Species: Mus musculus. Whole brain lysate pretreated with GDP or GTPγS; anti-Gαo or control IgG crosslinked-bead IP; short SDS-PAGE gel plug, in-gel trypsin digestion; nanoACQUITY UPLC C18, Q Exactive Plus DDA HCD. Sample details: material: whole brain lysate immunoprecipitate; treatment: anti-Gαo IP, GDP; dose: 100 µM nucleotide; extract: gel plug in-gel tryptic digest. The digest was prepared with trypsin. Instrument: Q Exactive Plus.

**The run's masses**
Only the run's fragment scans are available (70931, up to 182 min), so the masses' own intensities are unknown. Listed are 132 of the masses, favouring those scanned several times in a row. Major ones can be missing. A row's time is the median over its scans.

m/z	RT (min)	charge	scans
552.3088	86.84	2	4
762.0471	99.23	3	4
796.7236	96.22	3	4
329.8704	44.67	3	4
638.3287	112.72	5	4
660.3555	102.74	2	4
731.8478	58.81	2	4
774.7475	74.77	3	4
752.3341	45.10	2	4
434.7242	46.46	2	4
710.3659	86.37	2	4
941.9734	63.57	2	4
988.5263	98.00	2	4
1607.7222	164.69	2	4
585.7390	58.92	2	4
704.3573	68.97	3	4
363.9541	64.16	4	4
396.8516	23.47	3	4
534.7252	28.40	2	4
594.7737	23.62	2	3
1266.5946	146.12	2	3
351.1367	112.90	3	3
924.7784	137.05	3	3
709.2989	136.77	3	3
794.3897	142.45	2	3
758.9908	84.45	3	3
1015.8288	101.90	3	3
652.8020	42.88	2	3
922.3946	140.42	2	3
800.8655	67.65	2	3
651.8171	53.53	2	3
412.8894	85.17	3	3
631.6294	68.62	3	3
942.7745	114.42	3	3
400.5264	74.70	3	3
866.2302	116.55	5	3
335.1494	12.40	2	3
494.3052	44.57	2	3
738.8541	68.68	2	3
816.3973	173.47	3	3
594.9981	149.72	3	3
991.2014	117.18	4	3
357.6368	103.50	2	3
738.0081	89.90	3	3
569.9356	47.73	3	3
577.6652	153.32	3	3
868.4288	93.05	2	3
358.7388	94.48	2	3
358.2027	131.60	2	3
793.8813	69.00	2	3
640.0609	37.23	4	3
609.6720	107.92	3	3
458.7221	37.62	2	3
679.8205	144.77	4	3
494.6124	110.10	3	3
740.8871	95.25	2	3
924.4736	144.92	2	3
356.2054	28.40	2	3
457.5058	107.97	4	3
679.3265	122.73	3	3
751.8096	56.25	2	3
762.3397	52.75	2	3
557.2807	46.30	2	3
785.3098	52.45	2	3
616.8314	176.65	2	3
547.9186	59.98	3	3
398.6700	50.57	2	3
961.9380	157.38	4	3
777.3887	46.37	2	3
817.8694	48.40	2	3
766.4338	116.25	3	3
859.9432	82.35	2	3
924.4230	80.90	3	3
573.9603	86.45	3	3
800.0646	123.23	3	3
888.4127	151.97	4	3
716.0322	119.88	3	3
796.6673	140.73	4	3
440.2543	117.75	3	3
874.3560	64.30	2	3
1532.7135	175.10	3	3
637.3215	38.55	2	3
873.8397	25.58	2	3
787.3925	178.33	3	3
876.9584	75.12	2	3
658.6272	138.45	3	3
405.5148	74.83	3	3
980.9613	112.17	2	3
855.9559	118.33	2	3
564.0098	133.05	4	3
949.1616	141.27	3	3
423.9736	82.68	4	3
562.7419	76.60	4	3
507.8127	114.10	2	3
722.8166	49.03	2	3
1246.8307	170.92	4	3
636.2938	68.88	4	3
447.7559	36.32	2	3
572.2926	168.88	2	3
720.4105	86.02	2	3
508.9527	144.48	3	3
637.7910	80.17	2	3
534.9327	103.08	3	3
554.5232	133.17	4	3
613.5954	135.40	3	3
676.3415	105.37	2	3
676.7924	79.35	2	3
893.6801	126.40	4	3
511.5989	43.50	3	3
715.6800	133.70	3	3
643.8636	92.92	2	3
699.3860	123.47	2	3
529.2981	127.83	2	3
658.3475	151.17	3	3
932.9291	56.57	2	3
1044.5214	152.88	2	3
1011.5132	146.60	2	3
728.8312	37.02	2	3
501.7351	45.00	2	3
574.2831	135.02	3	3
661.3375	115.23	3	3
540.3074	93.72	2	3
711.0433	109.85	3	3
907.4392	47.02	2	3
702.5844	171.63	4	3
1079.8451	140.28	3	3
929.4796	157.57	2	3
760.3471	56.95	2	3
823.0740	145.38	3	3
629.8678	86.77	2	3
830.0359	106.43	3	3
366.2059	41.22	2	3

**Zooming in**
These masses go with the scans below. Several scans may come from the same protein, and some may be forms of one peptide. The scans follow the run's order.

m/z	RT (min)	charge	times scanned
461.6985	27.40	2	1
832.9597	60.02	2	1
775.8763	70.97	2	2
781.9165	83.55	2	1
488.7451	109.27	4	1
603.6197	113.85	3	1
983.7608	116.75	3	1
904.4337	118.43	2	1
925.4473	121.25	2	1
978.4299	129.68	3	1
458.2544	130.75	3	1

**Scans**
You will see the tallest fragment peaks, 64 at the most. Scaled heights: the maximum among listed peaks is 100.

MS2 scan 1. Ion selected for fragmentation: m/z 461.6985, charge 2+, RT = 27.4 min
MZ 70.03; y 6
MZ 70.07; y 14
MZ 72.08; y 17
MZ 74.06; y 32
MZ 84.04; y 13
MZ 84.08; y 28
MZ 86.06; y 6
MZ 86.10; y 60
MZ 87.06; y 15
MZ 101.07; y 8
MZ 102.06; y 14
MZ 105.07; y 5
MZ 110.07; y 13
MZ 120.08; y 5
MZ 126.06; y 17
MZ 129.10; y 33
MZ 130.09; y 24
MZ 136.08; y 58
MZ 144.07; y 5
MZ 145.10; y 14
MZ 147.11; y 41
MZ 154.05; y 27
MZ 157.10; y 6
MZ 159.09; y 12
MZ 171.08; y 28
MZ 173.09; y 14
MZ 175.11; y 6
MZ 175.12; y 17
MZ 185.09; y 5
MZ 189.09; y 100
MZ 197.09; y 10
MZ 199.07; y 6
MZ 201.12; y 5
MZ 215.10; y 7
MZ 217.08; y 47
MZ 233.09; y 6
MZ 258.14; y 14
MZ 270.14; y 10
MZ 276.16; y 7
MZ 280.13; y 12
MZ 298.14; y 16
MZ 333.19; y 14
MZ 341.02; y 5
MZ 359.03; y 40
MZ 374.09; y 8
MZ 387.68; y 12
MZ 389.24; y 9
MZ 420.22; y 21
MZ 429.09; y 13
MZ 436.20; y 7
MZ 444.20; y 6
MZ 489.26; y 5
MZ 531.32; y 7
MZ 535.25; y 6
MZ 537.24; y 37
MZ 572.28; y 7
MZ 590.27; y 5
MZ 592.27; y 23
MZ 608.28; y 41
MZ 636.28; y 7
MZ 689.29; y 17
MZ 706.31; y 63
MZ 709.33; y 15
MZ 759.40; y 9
Proposed sequence: SENGDSWK
Confidence: firm, 99%
Not ruled out: nothing close
Source protein: Ankyrin-2 (Ank2, Q8C8R3)
Annotation:
y1+	147.11
y2+	333.19
y3+	420.22
y4+	535.25
y5+	592.27
y6+	706.31
b2+	217.08
y1-H2O+	129.10
y1-NH3+	130.09
y6-NH3+	689.29
b2-H2O+	199.07
a2+	189.09
immonium E-H2O	84.04
immonium K-NH3	84.08
immonium N	87.06
immonium E	102.06
immonium W	159.09

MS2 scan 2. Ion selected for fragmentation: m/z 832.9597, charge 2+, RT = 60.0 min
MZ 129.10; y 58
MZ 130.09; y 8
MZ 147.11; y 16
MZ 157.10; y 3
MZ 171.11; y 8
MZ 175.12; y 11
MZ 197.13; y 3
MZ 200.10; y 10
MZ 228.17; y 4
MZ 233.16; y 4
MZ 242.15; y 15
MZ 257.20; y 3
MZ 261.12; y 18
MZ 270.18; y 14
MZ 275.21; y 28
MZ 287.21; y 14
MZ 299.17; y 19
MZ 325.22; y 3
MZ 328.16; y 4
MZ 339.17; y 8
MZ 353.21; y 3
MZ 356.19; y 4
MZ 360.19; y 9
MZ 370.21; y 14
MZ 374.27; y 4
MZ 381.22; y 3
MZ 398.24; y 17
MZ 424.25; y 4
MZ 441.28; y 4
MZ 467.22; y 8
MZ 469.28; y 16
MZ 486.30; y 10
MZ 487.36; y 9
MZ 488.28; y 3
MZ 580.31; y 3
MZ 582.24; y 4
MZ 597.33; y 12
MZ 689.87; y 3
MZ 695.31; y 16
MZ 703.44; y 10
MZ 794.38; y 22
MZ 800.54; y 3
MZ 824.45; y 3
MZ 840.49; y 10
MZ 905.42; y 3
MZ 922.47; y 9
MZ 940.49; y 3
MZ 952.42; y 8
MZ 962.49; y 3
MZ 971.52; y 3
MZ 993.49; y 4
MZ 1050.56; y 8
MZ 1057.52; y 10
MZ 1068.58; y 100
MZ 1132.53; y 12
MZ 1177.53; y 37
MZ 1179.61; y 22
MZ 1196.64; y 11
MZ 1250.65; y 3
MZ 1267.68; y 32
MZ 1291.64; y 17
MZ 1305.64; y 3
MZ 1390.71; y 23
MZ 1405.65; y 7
Proposed sequence: VGLQAQPMHSELVKK
Confidence: firm, 99%
Not ruled out: nothing close
Source protein: Ankyrin-2 (Ank2, Q8C8R3)
Annotation:
y1+	147.11
y2+	275.21
y3+	374.27
y4+	487.36
y6+	703.44
y7+	840.49
y8+	971.52
y9+	1068.58
y10+	1196.64
y11+	1267.68
b2+	157.10
b3+	270.18
b4+	398.24
b5+	469.28
b6+	597.33
b9+	962.49
b12+	1291.64
b13+	1390.71
y1-NH3+	130.09
y2-H2O+	257.20
y10-NH3+	1179.61
y11-NH3+	1250.65
b4-NH3+	381.22
a2+	129.10
a5+	441.28
p-NH3++	824.45
int. GL	171.11
int. QA	200.10
int. VK	228.17
int. LQ	242.15
int. GLQ	299.17
int. QAQ	328.16
int. GLQA	370.21
int. HSEL	467.22
int. PMHSE	582.24
int. PMHSEL	695.31

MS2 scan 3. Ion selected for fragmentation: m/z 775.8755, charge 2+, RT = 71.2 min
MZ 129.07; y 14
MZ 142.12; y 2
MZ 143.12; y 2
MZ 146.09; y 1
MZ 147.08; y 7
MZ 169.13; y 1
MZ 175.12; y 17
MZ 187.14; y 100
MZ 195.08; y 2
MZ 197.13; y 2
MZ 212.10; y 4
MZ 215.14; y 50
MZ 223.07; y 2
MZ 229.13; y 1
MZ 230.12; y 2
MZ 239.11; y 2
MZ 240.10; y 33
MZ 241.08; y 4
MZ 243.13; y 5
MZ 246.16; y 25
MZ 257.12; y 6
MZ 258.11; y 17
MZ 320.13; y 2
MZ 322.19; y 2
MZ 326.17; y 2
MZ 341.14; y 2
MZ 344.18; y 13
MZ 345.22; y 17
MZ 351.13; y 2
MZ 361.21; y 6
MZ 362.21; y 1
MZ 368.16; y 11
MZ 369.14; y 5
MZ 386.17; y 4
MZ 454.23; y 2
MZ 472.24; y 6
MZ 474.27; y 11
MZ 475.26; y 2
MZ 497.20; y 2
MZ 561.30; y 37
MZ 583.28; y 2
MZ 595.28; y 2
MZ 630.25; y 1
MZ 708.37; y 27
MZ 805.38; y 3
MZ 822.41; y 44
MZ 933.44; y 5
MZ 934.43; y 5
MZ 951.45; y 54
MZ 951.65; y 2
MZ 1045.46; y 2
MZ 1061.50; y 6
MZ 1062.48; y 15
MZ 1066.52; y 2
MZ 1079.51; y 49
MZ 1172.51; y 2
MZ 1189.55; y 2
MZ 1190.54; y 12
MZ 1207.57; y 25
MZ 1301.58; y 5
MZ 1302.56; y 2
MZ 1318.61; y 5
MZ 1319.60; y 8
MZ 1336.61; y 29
Proposed sequence: TLEQQENFSEVAR
Confidence: firm, 99%
Not ruled out: nothing close
Source protein: Ankyrin-2 (Ank2, Q8C8R3)
Annotation:
y1+	175.12
y2+	246.16
y3+	345.22
y4+	474.27
y5+	561.30
y6+	708.37
y7+	822.41
y8+	951.45
y9+	1079.51
y10+	1207.57
y11+	1336.61
b2+	215.14
b3+	344.18
b4+	472.24
y2-NH3+	229.13
y7-NH3+	805.38
y8-H2O+	933.44
y8-NH3+	934.43
y9-H2O+	1061.50
y9-NH3+	1062.48
y10-H2O+	1189.55
y10-NH3+	1190.54
y10-H2O++	595.28
y11-H2O+	1318.61
b2-H2O+	197.13
b3-H2O+	326.17
b4-H2O+	454.23
a2+	187.14
int. EQ-CO	230.12
int. EQ-H2O	240.10
int. LE	243.13
int. QQ	257.12
int. EQ	258.11
int. EQQ-H2O	368.16
int. EQQ	386.17
y11-H2O+ isotope	1319.60

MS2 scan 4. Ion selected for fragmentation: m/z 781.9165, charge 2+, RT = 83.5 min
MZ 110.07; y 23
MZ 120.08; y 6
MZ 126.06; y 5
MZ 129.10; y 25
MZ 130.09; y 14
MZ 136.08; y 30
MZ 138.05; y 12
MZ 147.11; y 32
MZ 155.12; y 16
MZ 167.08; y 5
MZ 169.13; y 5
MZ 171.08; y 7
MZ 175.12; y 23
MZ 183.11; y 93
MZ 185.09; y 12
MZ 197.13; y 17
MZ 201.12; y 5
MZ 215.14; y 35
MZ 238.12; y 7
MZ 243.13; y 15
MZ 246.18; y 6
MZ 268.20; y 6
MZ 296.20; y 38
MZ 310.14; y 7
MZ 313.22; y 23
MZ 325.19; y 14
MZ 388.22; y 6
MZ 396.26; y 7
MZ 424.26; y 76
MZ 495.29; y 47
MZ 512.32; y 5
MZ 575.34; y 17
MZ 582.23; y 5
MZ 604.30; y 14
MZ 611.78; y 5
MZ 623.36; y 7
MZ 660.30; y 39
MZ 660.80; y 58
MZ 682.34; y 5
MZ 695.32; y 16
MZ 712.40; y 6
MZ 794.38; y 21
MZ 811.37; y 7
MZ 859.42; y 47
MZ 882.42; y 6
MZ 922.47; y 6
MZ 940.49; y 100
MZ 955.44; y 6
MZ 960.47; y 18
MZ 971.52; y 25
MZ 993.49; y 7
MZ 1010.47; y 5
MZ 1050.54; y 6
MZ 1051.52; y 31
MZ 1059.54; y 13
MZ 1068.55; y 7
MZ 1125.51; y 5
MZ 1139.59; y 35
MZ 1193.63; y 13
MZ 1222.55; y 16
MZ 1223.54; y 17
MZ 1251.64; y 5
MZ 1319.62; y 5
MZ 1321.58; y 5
Proposed sequence: [Delta:H(2)C(2)]-VGLQAQPMHSELVK
Confidence: good, 90%
Not ruled out: nothing close
Source protein: Ankyrin-2 (Ank2, Q8C8R3)
Annotation:
y1+	147.11
y2+	246.18
y5+	575.34
y6+	712.40
y8+	940.49
y9+	1068.55
y10+	1139.59
b2+	183.11
b3+	296.20
b4+	424.26
b5+	495.29
b6+	623.36
y1-H2O+	129.10
y1-NH3+	130.09
y8-H2O+	922.47
y9-H2O+	1050.54
y9-NH3+	1051.52
a2+	155.12
a3+	268.20
a4+	396.26
int. EL-CO	215.14
int. EL	243.13
int. PMHSEL	695.32
immonium H	110.07

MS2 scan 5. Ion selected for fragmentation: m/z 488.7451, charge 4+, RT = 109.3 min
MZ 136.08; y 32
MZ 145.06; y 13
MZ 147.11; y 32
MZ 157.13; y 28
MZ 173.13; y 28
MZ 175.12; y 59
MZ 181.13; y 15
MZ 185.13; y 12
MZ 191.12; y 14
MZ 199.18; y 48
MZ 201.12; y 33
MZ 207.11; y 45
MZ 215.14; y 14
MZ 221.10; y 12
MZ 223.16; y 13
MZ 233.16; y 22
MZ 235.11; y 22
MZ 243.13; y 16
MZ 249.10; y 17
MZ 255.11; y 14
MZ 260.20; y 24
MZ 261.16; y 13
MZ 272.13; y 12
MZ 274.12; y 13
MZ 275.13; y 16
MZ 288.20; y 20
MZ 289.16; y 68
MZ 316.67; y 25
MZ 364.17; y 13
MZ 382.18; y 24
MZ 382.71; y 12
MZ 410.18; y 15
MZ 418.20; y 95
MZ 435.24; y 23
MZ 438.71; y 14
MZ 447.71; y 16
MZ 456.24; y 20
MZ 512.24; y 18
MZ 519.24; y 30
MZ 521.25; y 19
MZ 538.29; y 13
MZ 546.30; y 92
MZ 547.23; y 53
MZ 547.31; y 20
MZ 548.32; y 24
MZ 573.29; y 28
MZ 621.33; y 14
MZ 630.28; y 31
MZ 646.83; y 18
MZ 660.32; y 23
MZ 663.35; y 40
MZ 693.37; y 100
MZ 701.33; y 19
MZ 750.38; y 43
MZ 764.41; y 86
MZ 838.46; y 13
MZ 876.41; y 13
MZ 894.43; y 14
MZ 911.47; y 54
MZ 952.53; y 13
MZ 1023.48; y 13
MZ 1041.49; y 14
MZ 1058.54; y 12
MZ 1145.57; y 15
Proposed sequence: SGQHHIFSFFAFKENR
Confidence: firm, 99%
Not ruled out: nothing close
Source protein: Ankyrin-2 (Ank2, Q8C8R3)
Annotation:
y1+	175.12
y2+	289.16
y3+	418.20
y4+	546.30
y5+	693.37
y6+	764.41
y6++	382.71
y7+	911.47
y7++	456.24
y8+	1058.54
y9+	1145.57
y9++	573.29
y10++	646.83
b2+	145.06
b4+	410.18
b5+	547.23
b5++	274.12
b6+	660.32
b8++	447.71
b9+	1041.49
b9++	521.25
y2-NH3+	272.13
b3-H2O+	255.11
b8-H2O+	876.41
b8-H2O++	438.71
b9-H2O+	1023.48
b9-H2O++	512.24
a5+	519.24
int. FS-CO	207.11
int. IF-CO	233.16
int. FS	235.11
int. IF	261.16
int. HH	275.13
int. FSF-H2O	364.17
int. FSF	382.18

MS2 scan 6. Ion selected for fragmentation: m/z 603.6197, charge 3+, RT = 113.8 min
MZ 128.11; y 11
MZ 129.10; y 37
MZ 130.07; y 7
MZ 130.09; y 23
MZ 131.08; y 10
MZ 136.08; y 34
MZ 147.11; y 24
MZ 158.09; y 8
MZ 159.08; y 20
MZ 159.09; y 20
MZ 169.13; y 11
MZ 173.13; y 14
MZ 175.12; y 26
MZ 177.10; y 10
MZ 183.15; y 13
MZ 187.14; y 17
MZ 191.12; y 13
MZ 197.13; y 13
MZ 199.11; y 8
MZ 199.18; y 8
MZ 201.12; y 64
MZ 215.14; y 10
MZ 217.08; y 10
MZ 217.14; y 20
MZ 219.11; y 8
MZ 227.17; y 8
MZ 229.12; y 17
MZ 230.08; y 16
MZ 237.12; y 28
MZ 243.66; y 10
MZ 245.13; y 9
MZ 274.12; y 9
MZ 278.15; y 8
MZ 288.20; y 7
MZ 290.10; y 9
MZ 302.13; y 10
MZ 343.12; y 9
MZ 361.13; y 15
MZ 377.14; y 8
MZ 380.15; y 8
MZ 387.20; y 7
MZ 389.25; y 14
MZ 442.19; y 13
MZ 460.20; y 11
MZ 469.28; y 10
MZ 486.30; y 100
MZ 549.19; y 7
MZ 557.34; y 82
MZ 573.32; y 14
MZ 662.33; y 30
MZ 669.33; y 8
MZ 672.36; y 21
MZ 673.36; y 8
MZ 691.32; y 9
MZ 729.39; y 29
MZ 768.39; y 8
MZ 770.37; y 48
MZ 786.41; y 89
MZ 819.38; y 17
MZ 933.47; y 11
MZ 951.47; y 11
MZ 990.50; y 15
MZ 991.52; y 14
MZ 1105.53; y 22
Proposed sequence: ASSDVMLN[Deamidated]GFGGDAPTLR
Confidence: firm, 99%
Not ruled out: nothing close
Source protein: Ankyrin-2 (Ank2, Q8C8R3)
Annotation:
y1+	175.12
y2+	288.20
y3+	389.25
y4+	486.30
y4++	243.66
y5+	557.34
y6+	672.36
y7+	729.39
y8+	786.41
y9+	933.47
y10+	990.50
y11+	1105.53
b2+	159.08
b4+	361.13
b5+	460.20
y1-NH3+	158.09
y4-NH3+	469.28
y8-H2O+	768.39
b4-H2O+	343.12
b5-H2O+	442.19
a2+	131.08
int. TL-CO	187.14
int. TL-H2O	197.13
int. PT	199.11
int. LN[Deamidated]-CO	201.12
int. TL	215.14
int. ML-CO	217.14
int. LN[Deamidated]	229.12
int. GGD	230.08
int. ML	245.13
int. SSD	290.10
int. SDV	302.13
int. N[Deamidated]GFG	377.14

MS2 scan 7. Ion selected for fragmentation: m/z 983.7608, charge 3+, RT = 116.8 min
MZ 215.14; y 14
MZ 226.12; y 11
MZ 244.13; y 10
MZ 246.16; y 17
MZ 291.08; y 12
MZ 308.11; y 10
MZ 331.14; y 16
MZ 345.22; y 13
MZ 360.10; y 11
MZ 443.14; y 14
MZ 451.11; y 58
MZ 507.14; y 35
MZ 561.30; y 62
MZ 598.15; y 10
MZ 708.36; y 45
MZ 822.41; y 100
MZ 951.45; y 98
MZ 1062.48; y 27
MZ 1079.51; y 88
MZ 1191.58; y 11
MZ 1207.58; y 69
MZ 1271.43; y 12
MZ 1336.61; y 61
Against scan 3, this peptide measures about 1398.52 Da heavier. Shared peaks include scan 3's y3+, y5+, y6+, y7+, y8+, y9+, y10+ and y11+.
Proposed sequence: C[Pyro-carbamidomethyl]FC[Carbamidomethyl]M[Oxidation]TDDKVDKTLEQQENFSEVAR
Confidence: fair, 75%
Not ruled out: nothing close
Source protein: Ankyrin-2 (Ank2, Q8C8R3), if the peptide is right
Annotation:
y2+	246.16
y3+	345.22
y5+	561.30
y6+	708.36
y7+	822.41
y8+	951.45
y9+	1079.51
y10+	1207.58
y11+	1336.61
b2+	291.08
b3+	451.11
b4+	598.15
b10+	1271.43
y9-NH3+	1062.48
int. TL	215.14
int. DK	244.13
int. FC[Carbamidomethyl]	308.11

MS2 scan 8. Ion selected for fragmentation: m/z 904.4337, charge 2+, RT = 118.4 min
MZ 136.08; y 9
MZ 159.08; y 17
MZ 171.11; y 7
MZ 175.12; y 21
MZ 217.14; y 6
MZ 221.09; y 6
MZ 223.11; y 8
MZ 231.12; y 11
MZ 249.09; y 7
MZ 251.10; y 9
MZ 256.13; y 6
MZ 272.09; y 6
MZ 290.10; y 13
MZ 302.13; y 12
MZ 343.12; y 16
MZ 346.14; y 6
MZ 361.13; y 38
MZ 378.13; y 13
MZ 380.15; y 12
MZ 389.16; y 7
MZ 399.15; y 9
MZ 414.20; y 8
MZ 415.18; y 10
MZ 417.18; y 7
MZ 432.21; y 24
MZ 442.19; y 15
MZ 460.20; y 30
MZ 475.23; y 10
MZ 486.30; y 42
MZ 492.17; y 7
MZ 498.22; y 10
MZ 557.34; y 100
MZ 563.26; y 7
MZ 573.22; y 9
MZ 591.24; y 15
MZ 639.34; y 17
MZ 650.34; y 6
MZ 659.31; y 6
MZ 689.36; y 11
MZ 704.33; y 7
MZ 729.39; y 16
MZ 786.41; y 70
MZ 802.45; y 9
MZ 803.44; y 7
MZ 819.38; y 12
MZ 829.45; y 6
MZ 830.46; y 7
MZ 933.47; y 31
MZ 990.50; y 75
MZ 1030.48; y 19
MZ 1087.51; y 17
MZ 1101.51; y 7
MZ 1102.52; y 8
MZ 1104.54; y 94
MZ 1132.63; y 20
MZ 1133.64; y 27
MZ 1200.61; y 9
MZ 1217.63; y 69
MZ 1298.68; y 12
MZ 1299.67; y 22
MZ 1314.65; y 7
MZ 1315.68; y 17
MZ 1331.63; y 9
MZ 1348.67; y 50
Relative to scan 6, the neutral mass is about 0.98 Da lighter. Shared peaks include that scan's b5+, y1+, y4+, y5+, y7+, y8+, y9+ and y10+. Moved by the same mass: scan 6's y11+ to 1104.54.
Proposed sequence: ASSDVMLNGFGGDAPTLR
Confidence: firm, 99%
Not ruled out: nothing close
Source protein: Ankyrin-2 (Ank2, Q8C8R3)
Annotation:
y1+	175.12
y4+	486.30
y5+	557.34
y7+	729.39
y8+	786.41
y9+	933.47
y10+	990.50
y11+	1104.54
y12+	1217.63
y13+	1348.67
b2+	159.08
b4+	361.13
b5+	460.20
b6+	591.24
b7+	704.33
y11-NH3+	1087.51
y13-NH3+	1331.63
b4-H2O+	343.12
b5-H2O+	442.19
a5+	432.21
int. VM	231.12
int. SSD-H2O	272.09
int. SSD	290.10
int. SDV	302.13
int. DVM	346.14
int. SSDV	389.16

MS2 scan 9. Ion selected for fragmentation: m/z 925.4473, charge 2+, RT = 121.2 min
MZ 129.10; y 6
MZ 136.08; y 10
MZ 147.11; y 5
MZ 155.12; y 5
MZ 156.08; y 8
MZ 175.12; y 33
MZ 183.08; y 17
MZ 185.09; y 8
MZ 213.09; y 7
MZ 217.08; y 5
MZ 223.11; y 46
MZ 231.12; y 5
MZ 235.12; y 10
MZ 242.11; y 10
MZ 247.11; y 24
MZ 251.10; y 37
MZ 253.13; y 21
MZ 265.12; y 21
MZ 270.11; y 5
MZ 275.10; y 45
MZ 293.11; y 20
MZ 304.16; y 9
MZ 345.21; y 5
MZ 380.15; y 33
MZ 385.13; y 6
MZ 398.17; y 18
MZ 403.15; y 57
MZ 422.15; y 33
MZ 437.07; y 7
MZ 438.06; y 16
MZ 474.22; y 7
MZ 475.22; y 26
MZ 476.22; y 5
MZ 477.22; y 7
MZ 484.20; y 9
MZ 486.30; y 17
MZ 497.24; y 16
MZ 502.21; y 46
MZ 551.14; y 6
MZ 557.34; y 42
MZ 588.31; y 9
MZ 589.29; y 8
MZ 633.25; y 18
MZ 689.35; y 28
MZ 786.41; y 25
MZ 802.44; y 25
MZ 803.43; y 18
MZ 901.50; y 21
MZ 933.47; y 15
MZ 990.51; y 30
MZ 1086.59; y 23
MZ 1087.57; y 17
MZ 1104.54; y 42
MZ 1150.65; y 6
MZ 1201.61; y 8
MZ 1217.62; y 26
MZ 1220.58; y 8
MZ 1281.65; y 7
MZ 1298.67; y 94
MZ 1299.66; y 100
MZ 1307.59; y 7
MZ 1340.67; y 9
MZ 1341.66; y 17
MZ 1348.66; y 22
Compared with scan 8, the neutral mass is about 42.03 Da heavier. The peaks in common include that scan's y4+, y5+, y8+, y9+, y10+, y11+, y12+ and y13+. Shifted by that mass: that scan's b6+ to 633.25.
Proposed sequence: [Acetyl]-ASSDVMLNGFGGDAPTLR
Confidence: good, 90%
Not ruled out: nothing close
Source protein: Ankyrin-2 (Ank2, Q8C8R3)
Annotation:
y1+	175.12
y4+	486.30
y5+	557.34
y8+	786.41
y9+	933.47
y10+	990.51
y11+	1104.54
y12+	1217.62
y13+	1348.66
b4+	403.15
b5+	502.21
b6+	633.25
b2-H2O+	183.08
b3-H2O+	270.11
b4-H2O+	385.13
b5-H2O+	484.20
a5+	474.22

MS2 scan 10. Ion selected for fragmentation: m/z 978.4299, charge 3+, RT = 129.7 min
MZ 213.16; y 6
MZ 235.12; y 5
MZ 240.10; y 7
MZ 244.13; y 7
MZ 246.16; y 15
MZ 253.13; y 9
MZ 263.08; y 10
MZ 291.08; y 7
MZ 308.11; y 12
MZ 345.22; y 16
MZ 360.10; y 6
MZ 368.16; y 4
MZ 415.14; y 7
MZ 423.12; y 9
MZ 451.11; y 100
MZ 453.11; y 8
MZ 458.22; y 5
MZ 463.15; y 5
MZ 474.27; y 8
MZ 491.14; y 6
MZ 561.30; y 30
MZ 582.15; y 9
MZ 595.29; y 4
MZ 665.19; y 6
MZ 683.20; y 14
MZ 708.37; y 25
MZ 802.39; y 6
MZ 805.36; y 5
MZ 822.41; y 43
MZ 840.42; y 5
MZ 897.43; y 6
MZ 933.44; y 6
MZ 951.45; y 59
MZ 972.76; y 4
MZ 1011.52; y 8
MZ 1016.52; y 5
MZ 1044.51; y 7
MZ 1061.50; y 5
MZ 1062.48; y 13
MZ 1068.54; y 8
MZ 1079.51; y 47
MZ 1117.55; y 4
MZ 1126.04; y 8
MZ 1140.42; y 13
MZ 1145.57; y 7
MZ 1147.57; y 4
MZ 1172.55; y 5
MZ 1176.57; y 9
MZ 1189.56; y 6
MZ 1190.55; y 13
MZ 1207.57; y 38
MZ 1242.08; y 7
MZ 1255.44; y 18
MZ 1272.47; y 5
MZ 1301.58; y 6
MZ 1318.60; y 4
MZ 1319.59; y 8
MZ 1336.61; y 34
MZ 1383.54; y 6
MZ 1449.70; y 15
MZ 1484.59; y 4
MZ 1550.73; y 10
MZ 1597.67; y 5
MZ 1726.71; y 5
Proposed sequence: no confident match

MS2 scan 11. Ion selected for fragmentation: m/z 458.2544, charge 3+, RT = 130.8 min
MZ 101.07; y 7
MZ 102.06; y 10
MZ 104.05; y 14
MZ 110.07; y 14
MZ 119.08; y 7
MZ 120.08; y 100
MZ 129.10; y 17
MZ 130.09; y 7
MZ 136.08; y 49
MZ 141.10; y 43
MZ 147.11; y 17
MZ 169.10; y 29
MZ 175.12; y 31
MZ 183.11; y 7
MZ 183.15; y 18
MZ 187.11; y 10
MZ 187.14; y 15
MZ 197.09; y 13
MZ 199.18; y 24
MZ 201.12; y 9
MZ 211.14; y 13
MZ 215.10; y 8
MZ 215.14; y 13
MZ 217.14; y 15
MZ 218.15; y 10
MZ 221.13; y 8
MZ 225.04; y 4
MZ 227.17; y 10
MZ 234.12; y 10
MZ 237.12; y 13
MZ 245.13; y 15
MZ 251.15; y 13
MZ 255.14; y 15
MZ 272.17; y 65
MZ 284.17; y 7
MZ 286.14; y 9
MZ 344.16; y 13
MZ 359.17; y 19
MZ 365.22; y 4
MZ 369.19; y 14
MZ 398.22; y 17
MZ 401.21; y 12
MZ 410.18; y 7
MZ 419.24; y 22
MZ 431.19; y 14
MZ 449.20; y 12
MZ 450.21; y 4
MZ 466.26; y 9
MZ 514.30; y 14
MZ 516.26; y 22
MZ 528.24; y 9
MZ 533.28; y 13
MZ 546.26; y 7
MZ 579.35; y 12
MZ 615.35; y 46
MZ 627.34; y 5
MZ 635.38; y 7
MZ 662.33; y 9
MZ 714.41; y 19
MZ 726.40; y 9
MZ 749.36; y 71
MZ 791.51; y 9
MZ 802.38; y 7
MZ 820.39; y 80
Proposed sequence: [Acetyl]-ATFSPIVTLEPR
Confidence: good, 90%
Not ruled out: nothing close
Source protein: Ankyrin-2 (Ank2, Q8C8R3)
Annotation:
y1+	175.12
y2+	272.17
y3+	401.21
y5+	615.35
y6+	714.41
b2+	215.10
b4+	449.20
b5+	546.26
y2-NH3+	255.14
b2-H2O+	197.09
b3-H2O+	344.16
b4-H2O+	431.19
b5-H2O+	528.24
a2+	187.11
immonium E	102.06
immonium F	120.08

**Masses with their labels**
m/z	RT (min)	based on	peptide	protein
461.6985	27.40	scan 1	SENGDSWK	Ank2
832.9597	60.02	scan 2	VGLQAQPMHSELVKK	Ank2
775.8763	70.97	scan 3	TLEQQENFSEVAR	Ank2
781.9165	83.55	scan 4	[Delta:H(2)C(2)]-VGLQAQPMHSELVK	Ank2
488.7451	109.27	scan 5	SGQHHIFSFFAFKENR	Ank2
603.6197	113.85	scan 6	ASSDVMLN[Deamidated]GFGGDAPTLR	Ank2
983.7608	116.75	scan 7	C[Pyro-carbamidomethyl]FC[Carbamidomethyl]M[Oxidation]TDDKVDKTLEQQENFSEVAR (uncertain)	Ank2, if the peptide is right
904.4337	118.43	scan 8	ASSDVMLNGFGGDAPTLR	Ank2
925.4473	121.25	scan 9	[Acetyl]-ASSDVMLNGFGGDAPTLR	Ank2
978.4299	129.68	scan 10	unlabelled	-
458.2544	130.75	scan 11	[Acetyl]-ATFSPIVTLEPR	Ank2

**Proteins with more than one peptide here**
- Scans 1, 2, 3, 4, 5, 6, 8, 9 and 11: 7 peptides of Ankyrin-2 (Ank2, Q8C8R3). These scans cover residues 1066-1073, 1161-1175, 1181-1192, 1209-1226, 1324-1336 and 1362-1377 of its 3898 residues. Scan 7 may belong here too.